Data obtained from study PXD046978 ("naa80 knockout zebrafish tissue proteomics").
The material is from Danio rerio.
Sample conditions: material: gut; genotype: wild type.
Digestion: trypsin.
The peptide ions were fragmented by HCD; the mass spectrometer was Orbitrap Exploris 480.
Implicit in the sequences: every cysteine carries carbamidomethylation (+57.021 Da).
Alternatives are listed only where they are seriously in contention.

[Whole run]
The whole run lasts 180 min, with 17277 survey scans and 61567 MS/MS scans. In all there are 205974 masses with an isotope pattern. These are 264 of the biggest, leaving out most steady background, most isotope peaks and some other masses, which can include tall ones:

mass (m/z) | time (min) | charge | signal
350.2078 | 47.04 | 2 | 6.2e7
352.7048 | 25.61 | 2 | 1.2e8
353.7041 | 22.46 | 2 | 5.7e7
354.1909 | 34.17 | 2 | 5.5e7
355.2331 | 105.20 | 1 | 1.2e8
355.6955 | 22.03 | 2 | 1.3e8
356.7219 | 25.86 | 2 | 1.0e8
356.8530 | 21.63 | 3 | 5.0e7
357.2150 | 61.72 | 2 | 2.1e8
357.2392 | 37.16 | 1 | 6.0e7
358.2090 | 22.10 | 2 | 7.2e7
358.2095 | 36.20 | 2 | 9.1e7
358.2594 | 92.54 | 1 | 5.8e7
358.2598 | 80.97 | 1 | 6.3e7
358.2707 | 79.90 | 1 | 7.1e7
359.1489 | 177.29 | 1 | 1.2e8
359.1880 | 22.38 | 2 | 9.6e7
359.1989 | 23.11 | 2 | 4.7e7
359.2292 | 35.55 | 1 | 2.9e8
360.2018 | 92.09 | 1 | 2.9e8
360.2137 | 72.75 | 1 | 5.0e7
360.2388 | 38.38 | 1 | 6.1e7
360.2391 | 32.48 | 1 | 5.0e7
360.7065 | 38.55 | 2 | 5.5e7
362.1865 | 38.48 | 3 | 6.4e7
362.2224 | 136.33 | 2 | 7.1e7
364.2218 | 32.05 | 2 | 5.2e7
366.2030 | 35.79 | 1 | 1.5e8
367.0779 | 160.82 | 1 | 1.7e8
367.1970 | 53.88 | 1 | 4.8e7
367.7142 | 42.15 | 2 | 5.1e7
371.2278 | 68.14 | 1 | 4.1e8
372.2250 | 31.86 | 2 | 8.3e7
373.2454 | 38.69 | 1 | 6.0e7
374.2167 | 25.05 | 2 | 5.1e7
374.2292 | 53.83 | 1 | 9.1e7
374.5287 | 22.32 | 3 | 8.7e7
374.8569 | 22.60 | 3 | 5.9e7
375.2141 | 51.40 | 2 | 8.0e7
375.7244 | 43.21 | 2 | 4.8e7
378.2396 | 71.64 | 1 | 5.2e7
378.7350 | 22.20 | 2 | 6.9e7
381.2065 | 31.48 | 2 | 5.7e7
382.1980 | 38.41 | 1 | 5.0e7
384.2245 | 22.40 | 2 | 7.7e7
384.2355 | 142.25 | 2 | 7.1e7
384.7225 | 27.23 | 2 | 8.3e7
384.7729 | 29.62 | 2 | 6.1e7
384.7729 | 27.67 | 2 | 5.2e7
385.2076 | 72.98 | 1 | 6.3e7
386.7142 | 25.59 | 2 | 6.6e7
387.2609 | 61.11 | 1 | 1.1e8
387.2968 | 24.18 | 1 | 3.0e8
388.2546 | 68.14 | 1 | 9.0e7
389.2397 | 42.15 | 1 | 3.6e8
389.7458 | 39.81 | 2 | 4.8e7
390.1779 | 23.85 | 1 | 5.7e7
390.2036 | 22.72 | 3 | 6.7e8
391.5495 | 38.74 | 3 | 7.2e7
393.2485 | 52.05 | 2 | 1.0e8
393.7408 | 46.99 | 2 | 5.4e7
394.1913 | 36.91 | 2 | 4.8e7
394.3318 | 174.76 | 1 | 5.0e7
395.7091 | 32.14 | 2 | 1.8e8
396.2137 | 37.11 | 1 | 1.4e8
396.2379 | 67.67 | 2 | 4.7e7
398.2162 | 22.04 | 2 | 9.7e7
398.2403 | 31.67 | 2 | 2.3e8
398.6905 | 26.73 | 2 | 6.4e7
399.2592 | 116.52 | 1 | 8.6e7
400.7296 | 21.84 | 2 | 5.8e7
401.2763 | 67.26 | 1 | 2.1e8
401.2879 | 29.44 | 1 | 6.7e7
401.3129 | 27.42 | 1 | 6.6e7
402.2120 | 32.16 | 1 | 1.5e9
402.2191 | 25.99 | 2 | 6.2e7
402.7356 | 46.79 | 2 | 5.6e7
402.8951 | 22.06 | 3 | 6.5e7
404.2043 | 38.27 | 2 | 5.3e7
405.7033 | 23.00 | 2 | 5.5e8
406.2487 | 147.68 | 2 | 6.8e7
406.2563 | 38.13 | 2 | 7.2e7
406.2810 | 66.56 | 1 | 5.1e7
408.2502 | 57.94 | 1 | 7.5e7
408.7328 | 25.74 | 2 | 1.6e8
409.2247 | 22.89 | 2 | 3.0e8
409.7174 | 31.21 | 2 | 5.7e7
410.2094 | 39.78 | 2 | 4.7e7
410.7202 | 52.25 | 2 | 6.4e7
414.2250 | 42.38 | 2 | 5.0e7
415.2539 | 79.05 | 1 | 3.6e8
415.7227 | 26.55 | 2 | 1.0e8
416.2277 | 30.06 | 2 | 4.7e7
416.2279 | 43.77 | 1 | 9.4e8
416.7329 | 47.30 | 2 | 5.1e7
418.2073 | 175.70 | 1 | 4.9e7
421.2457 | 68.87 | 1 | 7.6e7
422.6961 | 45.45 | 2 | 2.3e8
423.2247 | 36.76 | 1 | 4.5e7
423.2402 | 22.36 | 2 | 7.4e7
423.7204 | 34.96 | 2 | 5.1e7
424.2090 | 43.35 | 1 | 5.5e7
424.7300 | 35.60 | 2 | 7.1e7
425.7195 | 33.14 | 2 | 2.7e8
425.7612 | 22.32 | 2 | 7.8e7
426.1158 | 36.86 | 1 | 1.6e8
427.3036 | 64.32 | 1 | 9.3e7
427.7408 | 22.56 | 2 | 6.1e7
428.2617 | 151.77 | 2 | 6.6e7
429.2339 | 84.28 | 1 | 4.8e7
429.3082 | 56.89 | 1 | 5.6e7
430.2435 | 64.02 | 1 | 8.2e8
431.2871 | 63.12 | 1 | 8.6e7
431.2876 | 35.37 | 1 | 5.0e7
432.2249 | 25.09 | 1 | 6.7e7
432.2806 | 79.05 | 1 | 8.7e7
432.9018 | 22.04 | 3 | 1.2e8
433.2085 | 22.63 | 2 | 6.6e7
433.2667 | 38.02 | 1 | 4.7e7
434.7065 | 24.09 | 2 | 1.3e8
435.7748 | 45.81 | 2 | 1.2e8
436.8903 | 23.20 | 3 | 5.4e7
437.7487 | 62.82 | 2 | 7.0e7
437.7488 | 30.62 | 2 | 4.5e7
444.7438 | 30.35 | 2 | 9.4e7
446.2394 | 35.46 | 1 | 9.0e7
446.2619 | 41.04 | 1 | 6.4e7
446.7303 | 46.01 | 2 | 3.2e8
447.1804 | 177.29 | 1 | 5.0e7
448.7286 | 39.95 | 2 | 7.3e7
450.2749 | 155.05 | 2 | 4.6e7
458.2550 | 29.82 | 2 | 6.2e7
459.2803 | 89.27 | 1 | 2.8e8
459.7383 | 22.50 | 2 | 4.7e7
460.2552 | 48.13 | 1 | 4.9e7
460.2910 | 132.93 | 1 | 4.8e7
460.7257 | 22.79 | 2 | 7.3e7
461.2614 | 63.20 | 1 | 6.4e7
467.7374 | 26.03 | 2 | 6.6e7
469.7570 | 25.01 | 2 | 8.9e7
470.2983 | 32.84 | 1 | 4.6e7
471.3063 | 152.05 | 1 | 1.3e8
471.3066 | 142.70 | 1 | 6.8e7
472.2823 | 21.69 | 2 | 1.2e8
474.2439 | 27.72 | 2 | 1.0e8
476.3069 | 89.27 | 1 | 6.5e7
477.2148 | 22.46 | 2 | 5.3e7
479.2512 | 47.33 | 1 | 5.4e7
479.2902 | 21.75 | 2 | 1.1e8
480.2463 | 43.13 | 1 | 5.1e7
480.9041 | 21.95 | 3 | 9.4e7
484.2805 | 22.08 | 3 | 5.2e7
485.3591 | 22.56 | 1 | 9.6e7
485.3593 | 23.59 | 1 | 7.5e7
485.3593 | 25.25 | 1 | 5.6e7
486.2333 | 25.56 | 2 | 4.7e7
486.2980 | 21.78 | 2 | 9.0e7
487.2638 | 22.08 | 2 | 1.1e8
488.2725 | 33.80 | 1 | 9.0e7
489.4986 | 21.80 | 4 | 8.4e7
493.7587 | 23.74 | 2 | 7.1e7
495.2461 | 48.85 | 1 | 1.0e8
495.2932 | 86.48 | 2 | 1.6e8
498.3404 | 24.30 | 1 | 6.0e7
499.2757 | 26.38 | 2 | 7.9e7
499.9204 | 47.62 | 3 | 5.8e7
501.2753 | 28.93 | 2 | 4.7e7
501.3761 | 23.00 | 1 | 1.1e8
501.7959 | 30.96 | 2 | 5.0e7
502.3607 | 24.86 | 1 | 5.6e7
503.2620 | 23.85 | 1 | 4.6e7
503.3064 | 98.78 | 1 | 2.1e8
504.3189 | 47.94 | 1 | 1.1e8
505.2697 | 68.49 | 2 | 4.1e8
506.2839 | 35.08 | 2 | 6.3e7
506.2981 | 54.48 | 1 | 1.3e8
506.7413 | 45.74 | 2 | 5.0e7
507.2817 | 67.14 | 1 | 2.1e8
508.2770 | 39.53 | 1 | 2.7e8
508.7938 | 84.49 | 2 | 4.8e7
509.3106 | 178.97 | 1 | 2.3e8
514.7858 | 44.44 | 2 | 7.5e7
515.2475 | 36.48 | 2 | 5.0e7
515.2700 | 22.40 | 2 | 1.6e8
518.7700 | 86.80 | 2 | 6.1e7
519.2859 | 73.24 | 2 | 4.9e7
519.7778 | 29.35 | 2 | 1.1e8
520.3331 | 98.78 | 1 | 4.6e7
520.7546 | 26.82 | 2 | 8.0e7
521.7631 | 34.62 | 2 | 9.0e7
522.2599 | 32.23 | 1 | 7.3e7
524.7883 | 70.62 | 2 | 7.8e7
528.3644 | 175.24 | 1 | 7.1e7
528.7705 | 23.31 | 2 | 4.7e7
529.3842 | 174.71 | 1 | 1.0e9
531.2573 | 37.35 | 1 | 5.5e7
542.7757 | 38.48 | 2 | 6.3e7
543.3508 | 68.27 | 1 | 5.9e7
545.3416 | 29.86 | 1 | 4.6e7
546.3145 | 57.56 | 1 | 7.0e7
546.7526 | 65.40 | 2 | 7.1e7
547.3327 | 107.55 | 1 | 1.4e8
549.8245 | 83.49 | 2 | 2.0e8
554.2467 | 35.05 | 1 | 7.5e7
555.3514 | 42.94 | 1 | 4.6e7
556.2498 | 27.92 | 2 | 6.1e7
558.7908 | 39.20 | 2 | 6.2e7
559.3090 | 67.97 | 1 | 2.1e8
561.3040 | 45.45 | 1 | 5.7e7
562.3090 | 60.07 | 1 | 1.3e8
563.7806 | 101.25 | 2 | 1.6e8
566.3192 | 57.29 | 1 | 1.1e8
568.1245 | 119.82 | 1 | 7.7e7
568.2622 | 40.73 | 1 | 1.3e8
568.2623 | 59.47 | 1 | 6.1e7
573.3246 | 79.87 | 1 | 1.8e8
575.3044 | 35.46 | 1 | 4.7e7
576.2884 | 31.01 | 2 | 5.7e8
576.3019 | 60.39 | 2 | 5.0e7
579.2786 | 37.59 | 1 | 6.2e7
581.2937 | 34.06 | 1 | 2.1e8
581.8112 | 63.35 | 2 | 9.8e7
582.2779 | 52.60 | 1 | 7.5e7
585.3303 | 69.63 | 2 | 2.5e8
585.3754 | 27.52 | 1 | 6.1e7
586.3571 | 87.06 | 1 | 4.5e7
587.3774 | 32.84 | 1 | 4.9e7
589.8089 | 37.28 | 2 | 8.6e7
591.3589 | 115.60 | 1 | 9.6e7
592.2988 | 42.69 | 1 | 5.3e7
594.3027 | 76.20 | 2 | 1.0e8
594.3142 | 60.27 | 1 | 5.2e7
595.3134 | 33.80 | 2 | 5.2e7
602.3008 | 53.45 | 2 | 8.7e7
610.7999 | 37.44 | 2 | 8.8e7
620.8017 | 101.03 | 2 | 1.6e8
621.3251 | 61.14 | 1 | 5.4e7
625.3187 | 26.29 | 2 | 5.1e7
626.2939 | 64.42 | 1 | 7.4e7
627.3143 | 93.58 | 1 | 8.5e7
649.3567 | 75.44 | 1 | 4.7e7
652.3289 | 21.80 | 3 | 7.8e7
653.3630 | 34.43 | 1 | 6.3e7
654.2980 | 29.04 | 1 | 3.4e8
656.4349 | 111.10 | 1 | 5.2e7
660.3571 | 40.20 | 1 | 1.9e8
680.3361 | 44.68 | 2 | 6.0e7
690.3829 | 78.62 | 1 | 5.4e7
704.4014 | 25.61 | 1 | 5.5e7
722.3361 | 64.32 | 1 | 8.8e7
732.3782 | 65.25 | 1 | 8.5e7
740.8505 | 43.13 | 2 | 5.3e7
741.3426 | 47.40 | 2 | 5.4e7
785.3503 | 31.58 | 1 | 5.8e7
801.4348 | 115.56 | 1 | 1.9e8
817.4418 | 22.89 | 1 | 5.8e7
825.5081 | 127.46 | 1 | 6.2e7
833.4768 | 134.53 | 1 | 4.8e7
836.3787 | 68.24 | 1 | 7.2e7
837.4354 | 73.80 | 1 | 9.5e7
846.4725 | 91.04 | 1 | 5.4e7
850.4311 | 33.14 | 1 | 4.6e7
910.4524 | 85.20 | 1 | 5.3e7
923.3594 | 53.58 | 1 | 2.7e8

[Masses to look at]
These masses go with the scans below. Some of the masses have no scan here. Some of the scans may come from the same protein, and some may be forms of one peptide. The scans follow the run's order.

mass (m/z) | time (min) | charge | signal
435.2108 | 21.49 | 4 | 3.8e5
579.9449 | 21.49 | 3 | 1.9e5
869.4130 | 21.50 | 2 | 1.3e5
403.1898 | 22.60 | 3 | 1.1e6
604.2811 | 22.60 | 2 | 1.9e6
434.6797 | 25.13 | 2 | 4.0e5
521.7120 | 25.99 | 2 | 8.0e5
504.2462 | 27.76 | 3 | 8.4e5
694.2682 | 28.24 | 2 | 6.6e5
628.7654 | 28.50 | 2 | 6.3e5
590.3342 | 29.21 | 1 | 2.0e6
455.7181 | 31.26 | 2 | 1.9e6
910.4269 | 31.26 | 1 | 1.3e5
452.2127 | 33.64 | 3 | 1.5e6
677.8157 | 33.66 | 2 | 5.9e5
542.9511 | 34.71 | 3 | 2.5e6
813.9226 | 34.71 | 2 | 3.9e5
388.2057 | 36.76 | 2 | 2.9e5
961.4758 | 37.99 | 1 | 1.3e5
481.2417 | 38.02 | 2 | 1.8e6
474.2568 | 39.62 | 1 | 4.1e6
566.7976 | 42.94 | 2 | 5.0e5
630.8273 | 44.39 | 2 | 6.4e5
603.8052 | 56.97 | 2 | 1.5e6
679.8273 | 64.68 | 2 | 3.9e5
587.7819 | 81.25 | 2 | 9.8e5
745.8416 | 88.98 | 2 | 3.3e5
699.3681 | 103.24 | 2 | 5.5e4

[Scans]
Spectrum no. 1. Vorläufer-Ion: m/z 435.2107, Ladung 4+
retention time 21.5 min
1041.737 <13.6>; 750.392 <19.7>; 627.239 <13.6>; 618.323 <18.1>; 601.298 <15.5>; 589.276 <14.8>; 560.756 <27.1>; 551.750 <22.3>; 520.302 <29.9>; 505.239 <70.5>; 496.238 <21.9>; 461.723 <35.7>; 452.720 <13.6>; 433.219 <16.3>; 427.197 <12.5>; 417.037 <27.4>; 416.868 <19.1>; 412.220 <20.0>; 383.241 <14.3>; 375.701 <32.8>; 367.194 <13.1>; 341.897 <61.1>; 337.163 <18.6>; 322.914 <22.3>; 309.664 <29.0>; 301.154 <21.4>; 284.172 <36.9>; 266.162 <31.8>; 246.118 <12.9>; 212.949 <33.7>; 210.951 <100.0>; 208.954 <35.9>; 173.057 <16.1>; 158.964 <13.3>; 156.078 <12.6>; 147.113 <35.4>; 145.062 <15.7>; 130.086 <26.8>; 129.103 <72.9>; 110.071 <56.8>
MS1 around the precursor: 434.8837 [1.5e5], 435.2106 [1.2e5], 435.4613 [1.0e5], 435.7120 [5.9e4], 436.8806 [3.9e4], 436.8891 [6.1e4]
Matches:
  KKGDDGQSGDTEHVHK | 99%
Source protein: Uncharacterized protein isoform X1 (zgc:112962, A0AC58G714)
Fragment matches: 147.11 -> y1, 284.17 -> y2, 383.24 -> y3, 520.30 -> y4, 750.39 -> y6, 375.70 -> y6 2+, 433.22 -> y7 2+, 461.72 -> y8 2+, 505.24 -> y9 2+, 337.16 -> y9 3+, 129.10 -> b2 2+, 601.30 -> b6, 301.15 -> b6 2+, 130.09 -> y1-NH3, 266.16 -> y2-H2O, 452.72 -> y8-H2O 2+, 496.24 -> y9-H2O 2+, 560.76 -> y10-NH3 2+, 412.22 -> b4-NH3, 145.06 -> internal SG, 173.06 -> internal GD, 110.07 -> imm H

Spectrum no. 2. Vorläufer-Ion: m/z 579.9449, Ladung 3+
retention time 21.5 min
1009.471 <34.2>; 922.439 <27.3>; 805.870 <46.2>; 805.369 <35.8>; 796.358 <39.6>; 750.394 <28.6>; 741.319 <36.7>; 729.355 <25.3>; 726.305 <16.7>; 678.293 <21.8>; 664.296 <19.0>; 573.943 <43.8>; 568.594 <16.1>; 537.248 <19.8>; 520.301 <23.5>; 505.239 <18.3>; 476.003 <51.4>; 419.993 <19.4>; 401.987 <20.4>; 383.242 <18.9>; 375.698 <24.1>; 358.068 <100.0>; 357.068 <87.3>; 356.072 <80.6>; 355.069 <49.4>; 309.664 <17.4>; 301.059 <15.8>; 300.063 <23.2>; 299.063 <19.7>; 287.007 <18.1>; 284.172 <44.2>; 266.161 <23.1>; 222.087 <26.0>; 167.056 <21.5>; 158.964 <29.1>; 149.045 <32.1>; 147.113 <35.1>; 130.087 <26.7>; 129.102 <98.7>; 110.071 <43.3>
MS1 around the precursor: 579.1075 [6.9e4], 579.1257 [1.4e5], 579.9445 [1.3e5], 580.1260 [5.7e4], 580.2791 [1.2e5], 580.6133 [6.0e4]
The same neutral mass as scan 1, at another charge and at about the same time. The peaks in common include that scan's b2 2+, y1, y2, y3, y4, y6, y6 2+ and y9 2+.
Matches:
  KKGDDGQSGDTEHVHK | 99%
Source protein: Uncharacterized protein isoform X1 (zgc:112962, A0AC58G714)
Fragment matches: 147.11 -> y1, 284.17 -> y2, 383.24 -> y3, 520.30 -> y4, 750.39 -> y6, 375.70 -> y6 2+, 922.44 -> y8, 1009.47 -> y9, 505.24 -> y9 2+, 741.32 -> y14 2+, 805.37 -> y15 2+, 537.25 -> y15 3+, 129.10 -> b2 2+, 729.36 -> b7, 678.29 -> b13 2+, 796.36 -> b15 2+, 130.09 -> y1-NH3, 266.16 -> y2-H2O, 573.94 -> precursor-H2O 3+, 110.07 -> imm H, 805.87 -> y15 2+ M+1

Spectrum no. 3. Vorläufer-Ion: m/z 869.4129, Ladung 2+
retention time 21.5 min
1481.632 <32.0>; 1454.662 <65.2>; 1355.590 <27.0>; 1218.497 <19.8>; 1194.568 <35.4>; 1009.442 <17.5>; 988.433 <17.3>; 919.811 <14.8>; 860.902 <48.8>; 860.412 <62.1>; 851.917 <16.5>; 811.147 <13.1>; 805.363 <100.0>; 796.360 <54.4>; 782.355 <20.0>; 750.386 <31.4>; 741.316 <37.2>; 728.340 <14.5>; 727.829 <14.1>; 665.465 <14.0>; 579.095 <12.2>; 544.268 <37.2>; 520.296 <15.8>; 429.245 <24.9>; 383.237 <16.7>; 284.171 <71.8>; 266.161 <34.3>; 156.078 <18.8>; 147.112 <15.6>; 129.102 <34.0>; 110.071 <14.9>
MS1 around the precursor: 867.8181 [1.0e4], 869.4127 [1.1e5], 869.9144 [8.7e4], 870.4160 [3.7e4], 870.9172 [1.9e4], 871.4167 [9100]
The same neutral mass as scan 2, at another charge and at about the same time. Recurring here: scan 2's b15 2+, y1, y2, y3, y4, y6, y14 2+ and y15 2+.
Matches:
  KKGDDGQSGDTEHVHK | 99%
Source protein: Uncharacterized protein isoform X1 (zgc:112962, A0AC58G714)
Fragment matches: 147.11 -> y1, 284.17 -> y2, 383.24 -> y3, 520.30 -> y4, 750.39 -> y6, 1194.57 -> y11, 1481.63 -> y14, 741.32 -> y14 2+, 805.36 -> y15 2+, 429.25 -> b4, 544.27 -> b5, 988.43 -> b10, 1355.59 -> b13, 1454.66 -> b14, 727.83 -> b14 2+, 796.36 -> b15 2+, 129.10 -> y1-H2O, 266.16 -> y2-H2O, 860.41 -> precursor-H2O 2+, 860.90 -> precursor-NH3 2+, 110.07 -> imm H

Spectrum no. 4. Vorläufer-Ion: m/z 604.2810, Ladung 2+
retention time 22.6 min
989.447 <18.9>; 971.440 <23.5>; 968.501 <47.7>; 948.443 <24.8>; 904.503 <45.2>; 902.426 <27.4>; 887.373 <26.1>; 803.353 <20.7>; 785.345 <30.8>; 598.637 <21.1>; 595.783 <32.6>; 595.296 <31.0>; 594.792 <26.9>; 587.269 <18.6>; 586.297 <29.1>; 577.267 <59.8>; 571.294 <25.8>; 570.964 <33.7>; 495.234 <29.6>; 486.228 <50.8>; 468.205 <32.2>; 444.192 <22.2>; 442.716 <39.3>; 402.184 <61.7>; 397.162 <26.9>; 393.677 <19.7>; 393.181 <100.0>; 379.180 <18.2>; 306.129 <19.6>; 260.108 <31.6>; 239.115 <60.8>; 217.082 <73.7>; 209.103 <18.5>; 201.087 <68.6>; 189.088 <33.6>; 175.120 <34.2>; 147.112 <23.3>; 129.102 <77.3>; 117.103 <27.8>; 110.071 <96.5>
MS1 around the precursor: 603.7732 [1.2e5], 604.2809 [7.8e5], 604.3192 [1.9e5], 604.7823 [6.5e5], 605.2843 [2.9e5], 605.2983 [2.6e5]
Matches:
  VCHAHPTVSEA | 99%
Source protein: Dihydrolipoyl dehydrogenase (dldh, Q803L1)
Fragment matches: 306.13 -> y3, 948.44 -> y9, 260.11 -> b2, 397.16 -> b3, 468.21 -> b4, 803.35 -> b7, 402.18 -> b7 2+, 902.43 -> b8, 989.45 -> b9, 495.23 -> b9 2+, 201.09 -> y2-H2O, 785.35 -> b7-H2O, 393.18 -> b7-H2O 2+, 442.72 -> b8-H2O 2+, 971.44 -> b9-H2O, 486.23 -> b9-H2O 2+, 189.09 -> internal SE-CO, 209.10 -> internal HA, 217.08 -> internal SE, 110.07 -> imm H

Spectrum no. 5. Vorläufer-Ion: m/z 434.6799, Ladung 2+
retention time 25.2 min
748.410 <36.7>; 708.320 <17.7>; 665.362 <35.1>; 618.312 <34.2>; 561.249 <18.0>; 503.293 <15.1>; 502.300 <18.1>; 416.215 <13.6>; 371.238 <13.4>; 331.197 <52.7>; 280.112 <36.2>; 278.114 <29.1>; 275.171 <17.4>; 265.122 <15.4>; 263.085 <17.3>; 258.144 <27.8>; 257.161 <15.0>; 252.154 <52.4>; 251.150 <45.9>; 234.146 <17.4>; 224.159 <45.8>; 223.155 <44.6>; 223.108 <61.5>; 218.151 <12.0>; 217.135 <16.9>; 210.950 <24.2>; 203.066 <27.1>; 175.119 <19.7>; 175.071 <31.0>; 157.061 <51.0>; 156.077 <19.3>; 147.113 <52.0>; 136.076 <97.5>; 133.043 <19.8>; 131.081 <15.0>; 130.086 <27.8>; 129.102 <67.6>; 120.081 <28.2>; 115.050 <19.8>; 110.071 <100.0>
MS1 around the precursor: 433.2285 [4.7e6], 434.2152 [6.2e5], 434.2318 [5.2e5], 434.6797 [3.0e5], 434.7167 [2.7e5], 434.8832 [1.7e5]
Matches:
  CFDDPSK | 99%
Source protein: Methanethiol oxidase (selenbp1, Q6PHD9)
Fragment matches: 147.11 -> y1, 234.15 -> y2, 331.20 -> y3, 561.25 -> y5, 708.32 -> y6, 129.10 -> y1-H2O, 130.09 -> y1-NH3, 133.04 -> a1, 280.11 -> a2, 120.08 -> imm F

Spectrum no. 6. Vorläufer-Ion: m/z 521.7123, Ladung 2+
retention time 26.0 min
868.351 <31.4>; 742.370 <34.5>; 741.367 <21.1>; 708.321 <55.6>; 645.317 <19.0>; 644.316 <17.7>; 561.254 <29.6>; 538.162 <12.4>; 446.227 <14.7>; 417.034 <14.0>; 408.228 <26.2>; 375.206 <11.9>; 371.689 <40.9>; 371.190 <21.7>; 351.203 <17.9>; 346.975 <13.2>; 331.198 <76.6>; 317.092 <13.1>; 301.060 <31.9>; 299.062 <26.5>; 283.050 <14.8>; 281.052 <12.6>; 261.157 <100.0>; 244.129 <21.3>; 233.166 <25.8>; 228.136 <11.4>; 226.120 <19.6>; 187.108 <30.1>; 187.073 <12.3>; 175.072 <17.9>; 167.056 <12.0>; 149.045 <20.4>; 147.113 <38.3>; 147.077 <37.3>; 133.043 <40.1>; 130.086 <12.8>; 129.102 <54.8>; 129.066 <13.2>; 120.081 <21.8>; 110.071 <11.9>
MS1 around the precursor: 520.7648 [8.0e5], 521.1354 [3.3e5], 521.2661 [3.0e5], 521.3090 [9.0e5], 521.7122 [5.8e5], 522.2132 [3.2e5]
Relative to scan 5, this peptide measures about 174.06 Da heavier. Shared peaks include scan 5's y1, y3, y5 and y6.
Matches:
  SSCFDDPSK | 99%
Source protein: Methanethiol oxidase (selenbp1, Q6PHD9)
Fragment matches: 147.11 -> y1, 331.20 -> y3, 446.23 -> y4, 561.25 -> y5, 708.32 -> y6, 868.35 -> y7, 175.07 -> b2, 129.10 -> y1-H2O, 130.09 -> y1-NH3, 317.09 -> b3-H2O, 147.08 -> a2, 538.16 -> internal CFDD, 120.08 -> imm F, 133.04 -> imm C(cam)

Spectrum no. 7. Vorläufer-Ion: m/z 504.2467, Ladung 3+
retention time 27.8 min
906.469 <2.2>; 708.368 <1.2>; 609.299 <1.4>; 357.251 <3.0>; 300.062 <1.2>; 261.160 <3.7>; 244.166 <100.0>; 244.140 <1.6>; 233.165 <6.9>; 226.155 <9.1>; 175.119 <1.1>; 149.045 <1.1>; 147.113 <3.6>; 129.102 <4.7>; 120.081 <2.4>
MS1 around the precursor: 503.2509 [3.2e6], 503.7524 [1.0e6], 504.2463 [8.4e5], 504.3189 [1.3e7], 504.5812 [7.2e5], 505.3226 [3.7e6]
Matches:
  VCHAHPTVSEAFR | 90%
Source protein: Dihydrolipoyl dehydrogenase (dldh, Q803L1)
Fragment matches: 175.12 -> y1, 609.30 -> y5, 708.37 -> y6, 906.47 -> y8, 120.08 -> imm F

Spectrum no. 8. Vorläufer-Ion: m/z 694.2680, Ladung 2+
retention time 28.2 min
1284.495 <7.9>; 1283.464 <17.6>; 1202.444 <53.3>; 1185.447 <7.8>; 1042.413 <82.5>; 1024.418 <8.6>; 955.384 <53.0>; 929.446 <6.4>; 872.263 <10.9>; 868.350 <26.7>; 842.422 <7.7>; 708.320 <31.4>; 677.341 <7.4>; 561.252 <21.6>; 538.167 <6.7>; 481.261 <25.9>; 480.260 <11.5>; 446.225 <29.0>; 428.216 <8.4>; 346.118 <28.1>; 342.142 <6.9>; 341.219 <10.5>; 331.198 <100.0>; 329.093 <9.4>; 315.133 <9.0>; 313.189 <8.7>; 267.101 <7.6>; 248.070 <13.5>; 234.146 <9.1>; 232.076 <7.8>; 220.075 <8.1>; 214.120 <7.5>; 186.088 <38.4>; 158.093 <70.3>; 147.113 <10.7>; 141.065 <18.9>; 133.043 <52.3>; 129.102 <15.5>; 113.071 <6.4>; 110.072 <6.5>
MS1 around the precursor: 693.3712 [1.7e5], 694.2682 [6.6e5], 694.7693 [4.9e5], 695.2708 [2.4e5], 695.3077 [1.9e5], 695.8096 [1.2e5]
Compared with scan 6, the neutral mass is about 345.11 Da heavier. Shared peaks include scan 6's y1, y3, y4, y5, y6 and y7.
Matches:
  NACSSCFDDPSK | 99%
Source protein: Methanethiol oxidase (selenbp1, Q6PHD9)
Fragment matches: 147.11 -> y1, 234.15 -> y2, 331.20 -> y3, 446.23 -> y4, 561.25 -> y5, 708.32 -> y6, 868.35 -> y7, 955.38 -> y8, 1042.41 -> y9, 1202.44 -> y10, 186.09 -> b2, 346.12 -> b3, 129.10 -> y1-H2O, 313.19 -> y3-H2O, 428.22 -> y4-H2O, 329.09 -> b3-NH3, 158.09 -> a2, 220.08 -> internal CS-CO, 232.08 -> internal AC, 248.07 -> internal CS, 133.04 -> imm C(cam)

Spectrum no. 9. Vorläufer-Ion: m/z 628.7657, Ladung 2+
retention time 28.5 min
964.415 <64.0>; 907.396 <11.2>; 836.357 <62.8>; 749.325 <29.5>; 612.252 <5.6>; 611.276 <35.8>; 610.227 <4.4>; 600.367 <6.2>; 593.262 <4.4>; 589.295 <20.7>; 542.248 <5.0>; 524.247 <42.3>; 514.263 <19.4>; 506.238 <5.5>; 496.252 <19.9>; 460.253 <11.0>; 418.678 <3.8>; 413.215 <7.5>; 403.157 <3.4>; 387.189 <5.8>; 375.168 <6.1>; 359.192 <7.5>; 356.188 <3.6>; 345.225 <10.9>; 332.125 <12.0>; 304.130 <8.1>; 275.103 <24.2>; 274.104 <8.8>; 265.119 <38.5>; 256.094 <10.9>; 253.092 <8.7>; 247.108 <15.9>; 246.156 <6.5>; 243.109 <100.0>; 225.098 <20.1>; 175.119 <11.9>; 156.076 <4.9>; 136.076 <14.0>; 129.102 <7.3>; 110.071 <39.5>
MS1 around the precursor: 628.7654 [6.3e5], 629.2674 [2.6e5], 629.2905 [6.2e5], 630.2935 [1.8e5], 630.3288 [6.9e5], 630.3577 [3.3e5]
Matches:
  EYGASCEDVAR | 99%
Source protein: Dihydrolipoyl dehydrogenase (dldh, Q803L1)
Fragment matches: 175.12 -> y1, 246.16 -> y2, 345.23 -> y3, 460.25 -> y4, 589.30 -> y5, 749.33 -> y6, 375.17 -> y6 2+, 836.36 -> y7, 907.40 -> y8, 964.42 -> y9, 275.10 -> b2-H2O, 332.13 -> b3-H2O, 265.12 -> a2, 136.08 -> imm Y

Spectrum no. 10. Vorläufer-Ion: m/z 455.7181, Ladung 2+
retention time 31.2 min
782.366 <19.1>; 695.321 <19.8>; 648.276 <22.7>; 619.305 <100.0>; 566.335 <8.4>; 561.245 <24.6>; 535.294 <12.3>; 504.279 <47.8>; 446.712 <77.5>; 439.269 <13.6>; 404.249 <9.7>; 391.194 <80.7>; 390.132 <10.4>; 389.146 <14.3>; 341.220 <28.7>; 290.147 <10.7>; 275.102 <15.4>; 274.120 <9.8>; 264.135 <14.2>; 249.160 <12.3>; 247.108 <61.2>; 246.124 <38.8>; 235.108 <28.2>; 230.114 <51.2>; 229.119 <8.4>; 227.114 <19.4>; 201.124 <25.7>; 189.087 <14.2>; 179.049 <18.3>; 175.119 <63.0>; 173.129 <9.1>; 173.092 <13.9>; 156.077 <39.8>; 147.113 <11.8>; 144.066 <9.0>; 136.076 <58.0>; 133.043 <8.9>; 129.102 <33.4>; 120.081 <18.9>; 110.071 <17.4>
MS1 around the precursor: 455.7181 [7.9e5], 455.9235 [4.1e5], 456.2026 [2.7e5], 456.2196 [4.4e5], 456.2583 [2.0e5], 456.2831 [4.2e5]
Matches:
  QYDITDR | 99%
Source protein: Methanethiol oxidase (selenbp1, Q6PHD9)
Fragment matches: 175.12 -> y1, 290.15 -> y2, 391.19 -> y3, 504.28 -> y4, 619.31 -> y5, 782.37 -> y6, 274.12 -> b2-H2O, 275.10 -> b2-NH3, 389.15 -> b3-H2O, 390.13 -> b3-NH3, 264.14 -> a2, 446.71 -> precursor-H2O 2+, 201.12 -> internal DI-CO, 229.12 -> internal DI, 136.08 -> imm Y

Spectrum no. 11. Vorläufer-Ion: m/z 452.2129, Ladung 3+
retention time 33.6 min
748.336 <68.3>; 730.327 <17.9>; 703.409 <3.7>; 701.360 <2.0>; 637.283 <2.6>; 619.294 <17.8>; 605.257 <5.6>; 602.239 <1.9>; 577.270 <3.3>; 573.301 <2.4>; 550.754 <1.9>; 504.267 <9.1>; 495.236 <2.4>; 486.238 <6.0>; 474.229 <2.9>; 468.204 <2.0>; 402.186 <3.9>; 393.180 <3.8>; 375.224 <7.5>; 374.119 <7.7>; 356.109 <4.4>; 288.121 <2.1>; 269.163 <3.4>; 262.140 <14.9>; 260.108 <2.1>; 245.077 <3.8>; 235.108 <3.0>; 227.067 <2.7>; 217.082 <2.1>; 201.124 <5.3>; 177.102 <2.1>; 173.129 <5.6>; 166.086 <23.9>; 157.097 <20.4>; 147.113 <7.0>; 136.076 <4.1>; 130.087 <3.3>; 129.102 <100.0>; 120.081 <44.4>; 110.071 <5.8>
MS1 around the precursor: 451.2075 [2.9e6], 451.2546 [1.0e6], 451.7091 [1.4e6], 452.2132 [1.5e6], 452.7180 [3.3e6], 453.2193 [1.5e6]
Compared with scan 4, this peptide measures about 147.07 Da heavier. Recurring here: that scan's b2, b4, b7 2+ and b9 2+.
Matches:
  VCHAHPTVSEAF | 85%
Source protein: Dihydrolipoyl dehydrogenase (dldh, Q803L1)
Fragment matches: 166.09 -> y1, 260.11 -> b2, 468.20 -> b4, 605.26 -> b5, 402.19 -> b7 2+, 495.24 -> b9 2+, 393.18 -> b7-H2O 2+, 550.75 -> b10-H2O 2+, 577.27 -> a5, 288.12 -> internal SEA, 110.07 -> imm H, 120.08 -> imm F

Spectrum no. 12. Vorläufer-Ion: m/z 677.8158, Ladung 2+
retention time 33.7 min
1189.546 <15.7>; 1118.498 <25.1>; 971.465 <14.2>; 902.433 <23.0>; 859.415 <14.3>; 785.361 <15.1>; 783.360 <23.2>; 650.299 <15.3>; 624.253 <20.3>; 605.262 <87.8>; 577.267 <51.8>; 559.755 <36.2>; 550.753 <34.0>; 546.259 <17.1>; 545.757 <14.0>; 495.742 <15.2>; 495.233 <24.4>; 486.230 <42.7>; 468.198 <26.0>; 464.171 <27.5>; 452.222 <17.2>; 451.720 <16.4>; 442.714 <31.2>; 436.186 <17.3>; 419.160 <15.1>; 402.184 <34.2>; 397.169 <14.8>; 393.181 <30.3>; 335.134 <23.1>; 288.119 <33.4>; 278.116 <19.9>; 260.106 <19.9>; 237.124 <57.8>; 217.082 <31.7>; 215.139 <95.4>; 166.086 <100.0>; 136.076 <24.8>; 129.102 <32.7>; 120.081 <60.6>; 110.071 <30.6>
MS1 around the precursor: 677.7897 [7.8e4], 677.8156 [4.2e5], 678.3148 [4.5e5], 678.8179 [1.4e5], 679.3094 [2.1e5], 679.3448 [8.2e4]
Same neutral mass as scan 11, at another charge and at about the same time. The peaks in common include scan 11's b2, b4, b5, b7 2+, b9 2+ and y1.
Matches:
  VCHAHPTVSEAF | 99%
Source protein: Dihydrolipoyl dehydrogenase (dldh, Q803L1)
Fragment matches: 166.09 -> y1, 237.12 -> y2, 260.11 -> b2, 397.17 -> b3, 468.20 -> b4, 605.26 -> b5, 402.18 -> b7 2+, 902.43 -> b8, 451.72 -> b8 2+, 495.23 -> b9 2+, 1118.50 -> b10, 559.76 -> b10 2+, 1189.55 -> b11, 785.36 -> b7-H2O, 393.18 -> b7-H2O 2+, 442.71 -> b8-H2O 2+, 971.47 -> b9-H2O, 486.23 -> b9-H2O 2+, 550.75 -> b10-H2O 2+, 577.27 -> a5, 217.08 -> internal SE, 288.12 -> internal SEA, 110.07 -> imm H, 120.08 -> imm F, 452.22 -> b8 2+ M+1

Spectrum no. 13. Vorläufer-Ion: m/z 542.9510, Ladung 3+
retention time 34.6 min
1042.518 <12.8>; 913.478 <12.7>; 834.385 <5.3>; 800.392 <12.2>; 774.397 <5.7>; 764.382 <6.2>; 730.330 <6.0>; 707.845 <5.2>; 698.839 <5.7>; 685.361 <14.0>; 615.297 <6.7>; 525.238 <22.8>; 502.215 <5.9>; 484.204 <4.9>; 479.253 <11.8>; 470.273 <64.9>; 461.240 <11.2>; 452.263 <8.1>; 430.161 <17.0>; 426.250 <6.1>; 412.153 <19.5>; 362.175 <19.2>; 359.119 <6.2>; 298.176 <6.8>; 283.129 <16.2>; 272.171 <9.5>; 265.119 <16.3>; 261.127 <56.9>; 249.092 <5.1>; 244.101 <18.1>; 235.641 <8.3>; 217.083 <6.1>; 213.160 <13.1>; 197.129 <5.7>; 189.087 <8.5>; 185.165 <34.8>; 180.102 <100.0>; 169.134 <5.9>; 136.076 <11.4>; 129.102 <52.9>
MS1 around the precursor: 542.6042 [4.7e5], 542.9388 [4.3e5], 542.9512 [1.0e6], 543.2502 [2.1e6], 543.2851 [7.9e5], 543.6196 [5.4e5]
Matches:
  VLEDKELDSQPTPR | 99%
Source protein: Methanethiol oxidase (selenbp1, Q6PHD9)
Fragment matches: 272.17 -> y2, 470.27 -> y4, 235.64 -> y4 2+, 685.36 -> y6, 800.39 -> y7, 913.48 -> y8, 1042.52 -> y9, 707.85 -> y12 2+, 764.38 -> y13 2+, 213.16 -> b2, 452.26 -> y4-H2O, 698.84 -> y12-H2O 2+, 185.17 -> a2, 502.22 -> internal EDKE

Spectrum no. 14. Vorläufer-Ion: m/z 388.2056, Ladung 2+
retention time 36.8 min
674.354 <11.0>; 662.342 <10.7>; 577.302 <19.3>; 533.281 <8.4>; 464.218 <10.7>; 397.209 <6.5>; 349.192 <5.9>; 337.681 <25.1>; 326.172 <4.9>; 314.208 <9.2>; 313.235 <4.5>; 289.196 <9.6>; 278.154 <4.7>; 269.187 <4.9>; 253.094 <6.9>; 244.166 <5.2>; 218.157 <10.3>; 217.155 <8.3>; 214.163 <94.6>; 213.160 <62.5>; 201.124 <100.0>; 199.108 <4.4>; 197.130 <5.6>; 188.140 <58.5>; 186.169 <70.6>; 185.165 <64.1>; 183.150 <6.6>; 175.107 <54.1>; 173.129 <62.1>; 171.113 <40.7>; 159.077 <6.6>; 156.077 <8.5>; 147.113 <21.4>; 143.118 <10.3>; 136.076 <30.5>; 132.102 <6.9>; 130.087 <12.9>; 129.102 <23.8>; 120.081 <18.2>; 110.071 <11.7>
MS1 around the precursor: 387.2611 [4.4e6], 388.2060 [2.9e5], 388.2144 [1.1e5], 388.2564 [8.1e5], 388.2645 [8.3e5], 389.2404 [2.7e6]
Matches:
  TPLDAMK | 99%
Source protein: Methanethiol oxidase (selenbp1, Q6PHD9)
Fragment matches: 147.11 -> y1, 278.15 -> y2, 349.19 -> y3, 464.22 -> y4, 577.30 -> y5, 674.35 -> y6, 337.68 -> y6 2+, 199.11 -> b2, 129.10 -> y1-H2O, 130.09 -> y1-NH3, 171.11 -> a2

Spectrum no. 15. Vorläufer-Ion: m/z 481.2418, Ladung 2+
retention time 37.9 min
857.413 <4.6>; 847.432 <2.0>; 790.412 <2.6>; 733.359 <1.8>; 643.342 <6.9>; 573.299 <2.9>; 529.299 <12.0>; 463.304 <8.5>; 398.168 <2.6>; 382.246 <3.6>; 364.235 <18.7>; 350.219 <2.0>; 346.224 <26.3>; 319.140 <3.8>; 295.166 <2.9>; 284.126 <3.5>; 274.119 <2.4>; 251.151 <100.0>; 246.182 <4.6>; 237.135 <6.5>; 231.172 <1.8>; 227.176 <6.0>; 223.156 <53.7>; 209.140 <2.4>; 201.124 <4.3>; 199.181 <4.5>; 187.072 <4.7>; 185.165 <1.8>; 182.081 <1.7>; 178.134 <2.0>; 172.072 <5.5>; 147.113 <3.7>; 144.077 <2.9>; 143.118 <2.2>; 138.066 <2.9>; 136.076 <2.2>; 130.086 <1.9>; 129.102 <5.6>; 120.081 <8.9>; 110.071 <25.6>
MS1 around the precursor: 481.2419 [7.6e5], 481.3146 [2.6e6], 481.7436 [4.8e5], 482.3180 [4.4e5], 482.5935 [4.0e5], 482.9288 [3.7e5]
Matches:
  NGFNPADVK | 95%
Source protein: Methanethiol oxidase (selenbp1, Q6PHD9)
Fragment matches: 147.11 -> y1, 246.18 -> y2, 529.30 -> y5, 643.34 -> y6, 790.41 -> y7, 847.43 -> y8, 172.07 -> b2, 319.14 -> b3, 129.10 -> y1-H2O, 130.09 -> y1-NH3, 144.08 -> a2, 120.08 -> imm F

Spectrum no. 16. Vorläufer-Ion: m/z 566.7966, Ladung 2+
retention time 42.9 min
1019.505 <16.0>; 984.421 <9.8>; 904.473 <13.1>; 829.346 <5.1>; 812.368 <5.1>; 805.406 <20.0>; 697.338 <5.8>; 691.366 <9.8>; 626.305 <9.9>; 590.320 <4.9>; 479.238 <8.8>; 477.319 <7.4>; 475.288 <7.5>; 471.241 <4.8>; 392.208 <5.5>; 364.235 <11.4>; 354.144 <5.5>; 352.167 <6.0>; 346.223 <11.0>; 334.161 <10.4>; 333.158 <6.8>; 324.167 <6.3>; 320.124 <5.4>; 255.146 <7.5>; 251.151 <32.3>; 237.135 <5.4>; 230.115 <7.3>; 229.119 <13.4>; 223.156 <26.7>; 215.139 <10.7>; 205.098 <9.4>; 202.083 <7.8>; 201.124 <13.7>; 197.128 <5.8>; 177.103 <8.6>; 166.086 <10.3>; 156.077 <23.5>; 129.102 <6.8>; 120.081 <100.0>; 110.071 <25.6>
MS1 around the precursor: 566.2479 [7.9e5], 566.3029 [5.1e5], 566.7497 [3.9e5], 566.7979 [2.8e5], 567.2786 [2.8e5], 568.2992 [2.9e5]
Matches:
  IDVNTDTGGLK | 99%
Source protein: Methanethiol oxidase (selenbp1, Q6PHD9)
Fragment matches: 475.29 -> y5, 590.32 -> y6, 691.37 -> y7, 805.41 -> y8, 904.47 -> y9, 1019.51 -> y10, 229.12 -> b2, 129.10 -> y1-H2O, 201.12 -> a2

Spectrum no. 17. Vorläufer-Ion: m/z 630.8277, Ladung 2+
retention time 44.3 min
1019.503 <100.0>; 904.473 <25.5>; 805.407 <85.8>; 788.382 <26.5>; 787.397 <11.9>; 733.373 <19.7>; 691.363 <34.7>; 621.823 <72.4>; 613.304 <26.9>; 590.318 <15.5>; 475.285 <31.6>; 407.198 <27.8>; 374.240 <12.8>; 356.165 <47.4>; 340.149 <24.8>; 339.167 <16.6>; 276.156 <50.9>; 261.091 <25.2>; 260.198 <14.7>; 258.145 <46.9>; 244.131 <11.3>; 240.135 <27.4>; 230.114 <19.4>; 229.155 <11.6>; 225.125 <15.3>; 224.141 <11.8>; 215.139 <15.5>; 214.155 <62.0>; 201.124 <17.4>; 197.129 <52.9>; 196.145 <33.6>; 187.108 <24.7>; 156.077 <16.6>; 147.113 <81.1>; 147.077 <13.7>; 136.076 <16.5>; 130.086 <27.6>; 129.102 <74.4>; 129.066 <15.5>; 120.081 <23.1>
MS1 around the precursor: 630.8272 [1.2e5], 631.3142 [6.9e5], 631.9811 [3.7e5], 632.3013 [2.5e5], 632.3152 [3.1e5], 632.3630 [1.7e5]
Relative to scan 16, this peptide measures about 128.06 Da heavier. Recurring here: that scan's y5, y6, y7, y8, y9 and y10.
Matches:
  QIDVNTDTGGLK | 99%
Source protein: Methanethiol oxidase (selenbp1, Q6PHD9)
Fragment matches: 147.11 -> y1, 260.20 -> y2, 374.24 -> y4, 475.29 -> y5, 590.32 -> y6, 691.36 -> y7, 805.41 -> y8, 904.47 -> y9, 1019.50 -> y10, 129.10 -> y1-H2O, 130.09 -> y1-NH3, 787.40 -> y8-H2O, 788.38 -> y8-NH3, 224.14 -> b2-H2O, 225.13 -> b2-NH3, 339.17 -> b3-H2O, 340.15 -> b3-NH3, 214.16 -> a2, 621.82 -> precursor-H2O 2+

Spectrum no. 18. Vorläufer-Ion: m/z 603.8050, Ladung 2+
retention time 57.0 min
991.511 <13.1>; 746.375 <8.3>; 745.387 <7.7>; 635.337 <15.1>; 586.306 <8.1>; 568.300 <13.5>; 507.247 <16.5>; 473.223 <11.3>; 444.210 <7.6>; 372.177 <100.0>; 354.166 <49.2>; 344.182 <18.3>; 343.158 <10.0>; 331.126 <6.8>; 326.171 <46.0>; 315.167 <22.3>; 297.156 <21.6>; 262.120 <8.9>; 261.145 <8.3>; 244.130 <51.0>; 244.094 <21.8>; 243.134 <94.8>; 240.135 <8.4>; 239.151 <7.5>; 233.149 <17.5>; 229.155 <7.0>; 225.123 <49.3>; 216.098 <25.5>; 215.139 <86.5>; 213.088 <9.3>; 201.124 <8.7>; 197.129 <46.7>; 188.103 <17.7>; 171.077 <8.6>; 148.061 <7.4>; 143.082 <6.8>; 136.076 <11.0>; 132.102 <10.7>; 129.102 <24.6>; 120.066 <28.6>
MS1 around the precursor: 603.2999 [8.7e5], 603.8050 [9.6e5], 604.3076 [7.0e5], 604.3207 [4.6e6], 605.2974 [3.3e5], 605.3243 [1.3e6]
Matches:
  NTDIQKPDYL | 90%
Source protein: Methanethiol oxidase (selenbp1, Q6PHD9)
Fragment matches: 132.10 -> y1, 507.25 -> y4, 635.34 -> y5, 991.51 -> y8, 216.10 -> b2, 331.13 -> b3, 444.21 -> b4, 745.39 -> y6-H2O, 746.38 -> y6-NH3, 188.10 -> a2, 136.08 -> imm Y

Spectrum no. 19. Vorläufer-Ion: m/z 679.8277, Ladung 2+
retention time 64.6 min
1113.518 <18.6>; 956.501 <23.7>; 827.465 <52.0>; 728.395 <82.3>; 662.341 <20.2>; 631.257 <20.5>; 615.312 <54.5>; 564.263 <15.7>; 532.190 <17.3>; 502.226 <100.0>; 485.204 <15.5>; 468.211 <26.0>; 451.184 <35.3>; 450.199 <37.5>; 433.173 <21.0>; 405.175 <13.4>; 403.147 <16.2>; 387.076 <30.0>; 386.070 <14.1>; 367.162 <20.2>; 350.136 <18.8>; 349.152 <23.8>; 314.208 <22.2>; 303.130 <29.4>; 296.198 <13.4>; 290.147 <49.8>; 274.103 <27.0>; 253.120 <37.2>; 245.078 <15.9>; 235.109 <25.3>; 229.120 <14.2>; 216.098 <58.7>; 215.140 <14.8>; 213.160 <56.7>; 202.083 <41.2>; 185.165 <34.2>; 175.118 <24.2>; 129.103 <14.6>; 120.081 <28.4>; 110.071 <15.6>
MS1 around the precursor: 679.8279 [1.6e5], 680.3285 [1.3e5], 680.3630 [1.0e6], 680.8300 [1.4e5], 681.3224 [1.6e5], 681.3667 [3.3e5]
Matches:
  TGDEEVLIPDDR | 99%
Source protein: START domain-containing protein 10 (stard10, Q6P0C0)
Fragment matches: 175.12 -> y1, 290.15 -> y2, 405.18 -> y3, 502.23 -> y4, 615.31 -> y5, 728.40 -> y6, 827.47 -> y7, 956.50 -> y8, 274.10 -> b3, 403.15 -> b4, 532.19 -> b5, 631.26 -> b6, 485.20 -> y4-NH3, 185.17 -> internal VL-CO, 213.16 -> internal VL, 229.12 -> internal EV, 245.08 -> internal DE

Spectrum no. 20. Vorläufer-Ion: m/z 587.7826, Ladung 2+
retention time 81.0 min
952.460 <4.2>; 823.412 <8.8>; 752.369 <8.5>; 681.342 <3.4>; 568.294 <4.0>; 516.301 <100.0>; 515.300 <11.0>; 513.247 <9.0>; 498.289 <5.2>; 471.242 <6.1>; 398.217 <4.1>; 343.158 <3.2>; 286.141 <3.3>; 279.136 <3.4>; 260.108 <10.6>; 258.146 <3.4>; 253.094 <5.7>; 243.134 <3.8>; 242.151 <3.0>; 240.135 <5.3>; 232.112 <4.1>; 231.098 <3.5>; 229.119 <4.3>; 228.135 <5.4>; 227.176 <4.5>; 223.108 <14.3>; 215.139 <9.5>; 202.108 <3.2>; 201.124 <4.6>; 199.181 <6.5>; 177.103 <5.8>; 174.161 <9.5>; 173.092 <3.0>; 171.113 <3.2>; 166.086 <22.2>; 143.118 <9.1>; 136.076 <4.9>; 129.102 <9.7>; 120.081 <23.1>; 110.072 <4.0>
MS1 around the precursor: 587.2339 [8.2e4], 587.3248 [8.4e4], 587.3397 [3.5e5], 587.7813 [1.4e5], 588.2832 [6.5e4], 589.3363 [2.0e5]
Matches:
  FLHDPAAAEGF | 99%
Source protein: Methanethiol oxidase (selenbp1, Q6PHD9)
Fragment matches: 166.09 -> y1, 223.11 -> y2, 398.22 -> b3, 513.25 -> b4, 681.34 -> b6, 752.37 -> b7, 823.41 -> b8, 952.46 -> b9, 240.14 -> internal PAA, 110.07 -> imm H, 120.08 -> imm F

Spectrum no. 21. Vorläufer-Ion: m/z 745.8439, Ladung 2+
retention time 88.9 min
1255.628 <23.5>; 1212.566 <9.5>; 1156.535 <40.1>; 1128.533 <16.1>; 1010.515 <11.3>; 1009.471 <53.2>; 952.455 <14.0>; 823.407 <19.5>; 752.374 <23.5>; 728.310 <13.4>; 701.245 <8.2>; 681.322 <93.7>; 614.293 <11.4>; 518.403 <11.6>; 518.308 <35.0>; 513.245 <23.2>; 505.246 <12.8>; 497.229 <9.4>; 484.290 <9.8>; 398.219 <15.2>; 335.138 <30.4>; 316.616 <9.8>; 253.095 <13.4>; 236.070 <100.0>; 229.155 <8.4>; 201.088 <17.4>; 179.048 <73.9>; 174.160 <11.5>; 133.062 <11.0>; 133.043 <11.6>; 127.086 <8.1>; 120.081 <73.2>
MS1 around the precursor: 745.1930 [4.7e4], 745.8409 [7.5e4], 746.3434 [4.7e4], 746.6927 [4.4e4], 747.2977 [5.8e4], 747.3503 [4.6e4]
Relative to scan 20, the neutral mass is about 316.12 Da heavier. The peaks in common include scan 20's b3, b4, b7, b8 and b9.
Matches:
  FLHDPAAAEGFVGC | 99%
Source protein: Methanethiol oxidase (selenbp1, Q6PHD9)
Fragment matches: 179.05 -> y1, 236.07 -> y2, 335.14 -> y3, 398.22 -> b3, 513.25 -> b4, 752.37 -> b7, 823.41 -> b8, 952.46 -> b9, 1009.47 -> b10, 505.25 -> b10 2+, 1156.54 -> b11, 1255.63 -> b12, 201.09 -> internal AE, 253.10 -> internal HD, 120.08 -> imm F, 133.04 -> imm C(cam)

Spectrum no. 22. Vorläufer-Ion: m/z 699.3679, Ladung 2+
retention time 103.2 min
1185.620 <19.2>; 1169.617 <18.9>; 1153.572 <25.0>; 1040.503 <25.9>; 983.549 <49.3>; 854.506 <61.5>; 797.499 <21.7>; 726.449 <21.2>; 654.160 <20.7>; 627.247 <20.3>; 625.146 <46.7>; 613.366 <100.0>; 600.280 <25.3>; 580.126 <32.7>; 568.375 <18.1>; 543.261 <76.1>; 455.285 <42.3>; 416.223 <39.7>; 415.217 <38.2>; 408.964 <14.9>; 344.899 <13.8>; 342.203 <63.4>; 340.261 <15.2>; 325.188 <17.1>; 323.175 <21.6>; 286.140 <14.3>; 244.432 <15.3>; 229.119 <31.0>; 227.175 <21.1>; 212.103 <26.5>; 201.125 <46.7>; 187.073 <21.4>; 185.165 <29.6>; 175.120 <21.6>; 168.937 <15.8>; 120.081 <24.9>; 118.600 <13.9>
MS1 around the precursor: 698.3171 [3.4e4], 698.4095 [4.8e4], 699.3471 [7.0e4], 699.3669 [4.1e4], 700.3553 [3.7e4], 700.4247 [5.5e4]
Matches:
  DLGEEGAIPLEVR | 99%
Source protein: Methanethiol oxidase (selenbp1, Q6PHD9)
Fragment matches: 175.12 -> y1, 613.37 -> y5, 726.45 -> y6, 797.50 -> y7, 854.51 -> y8, 983.55 -> y9, 1169.62 -> y11, 229.12 -> b2, 286.14 -> b3, 201.13 -> a2, 342.20 -> internal LEV

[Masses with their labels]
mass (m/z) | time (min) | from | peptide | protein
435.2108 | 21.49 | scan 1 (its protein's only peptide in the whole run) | KKGDDGQSGDTEHVHK | Uncharacterized protein isoform X1 (A0AC58G714) (rests on one peptide)
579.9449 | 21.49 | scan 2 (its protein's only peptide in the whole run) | KKGDDGQSGDTEHVHK | Uncharacterized protein isoform X1 (A0AC58G714) (rests on one peptide)
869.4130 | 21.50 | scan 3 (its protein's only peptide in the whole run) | KKGDDGQSGDTEHVHK | Uncharacterized protein isoform X1 (A0AC58G714) (rests on one peptide)
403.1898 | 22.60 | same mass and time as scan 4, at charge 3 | VCHAHPTVSEA | dldh
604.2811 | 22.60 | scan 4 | VCHAHPTVSEA | dldh
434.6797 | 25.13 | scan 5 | CFDDPSK | selenbp1
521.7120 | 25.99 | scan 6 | SSCFDDPSK | selenbp1
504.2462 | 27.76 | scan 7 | VCHAHPTVSEAFR | dldh
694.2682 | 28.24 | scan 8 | NACSSCFDDPSK | selenbp1
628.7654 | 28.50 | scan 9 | EYGASCEDVAR | dldh
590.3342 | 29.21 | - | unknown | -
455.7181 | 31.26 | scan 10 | QYDITDR | selenbp1
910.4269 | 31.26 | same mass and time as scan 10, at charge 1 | QYDITDR | selenbp1
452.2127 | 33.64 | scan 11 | VCHAHPTVSEAF | dldh
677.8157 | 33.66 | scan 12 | VCHAHPTVSEAF | dldh
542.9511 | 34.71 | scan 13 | VLEDKELDSQPTPR | selenbp1
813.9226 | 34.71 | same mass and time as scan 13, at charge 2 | VLEDKELDSQPTPR | selenbp1
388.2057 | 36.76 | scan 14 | TPLDAMK | selenbp1
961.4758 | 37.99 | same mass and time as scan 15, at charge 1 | NGFNPADVK | selenbp1
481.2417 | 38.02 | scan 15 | NGFNPADVK | selenbp1
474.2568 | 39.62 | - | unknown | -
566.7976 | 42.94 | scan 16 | IDVNTDTGGLK | selenbp1
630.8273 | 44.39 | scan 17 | QIDVNTDTGGLK | selenbp1
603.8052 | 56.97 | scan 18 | NTDIQKPDYL | selenbp1
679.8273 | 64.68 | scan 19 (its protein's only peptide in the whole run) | TGDEEVLIPDDR | stard10 (rests on one peptide)
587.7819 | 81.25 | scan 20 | FLHDPAAAEGF | selenbp1
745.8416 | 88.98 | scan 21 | FLHDPAAAEGFVGC | selenbp1
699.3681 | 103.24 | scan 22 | DLGEEGAIPLEVR | selenbp1

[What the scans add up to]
- Scans 4, 7, 9, 11 and 12: 4 peptides of Dihydrolipoyl dehydrogenase (dldh, Q803L1). These scans cover residues 470-493 of its 507 residues.
- Scans 5, 6, 8, 10, 13, 14, 15, 16, 17, 18, 20, 21 and 22: 13 peptides of Methanethiol oxidase (selenbp1, Q6PHD9). These scans cover residues 14-20, 35-44, 78-89, 212-220, 243-269, 335-341, 364-377 and 411-422 of its 457 residues.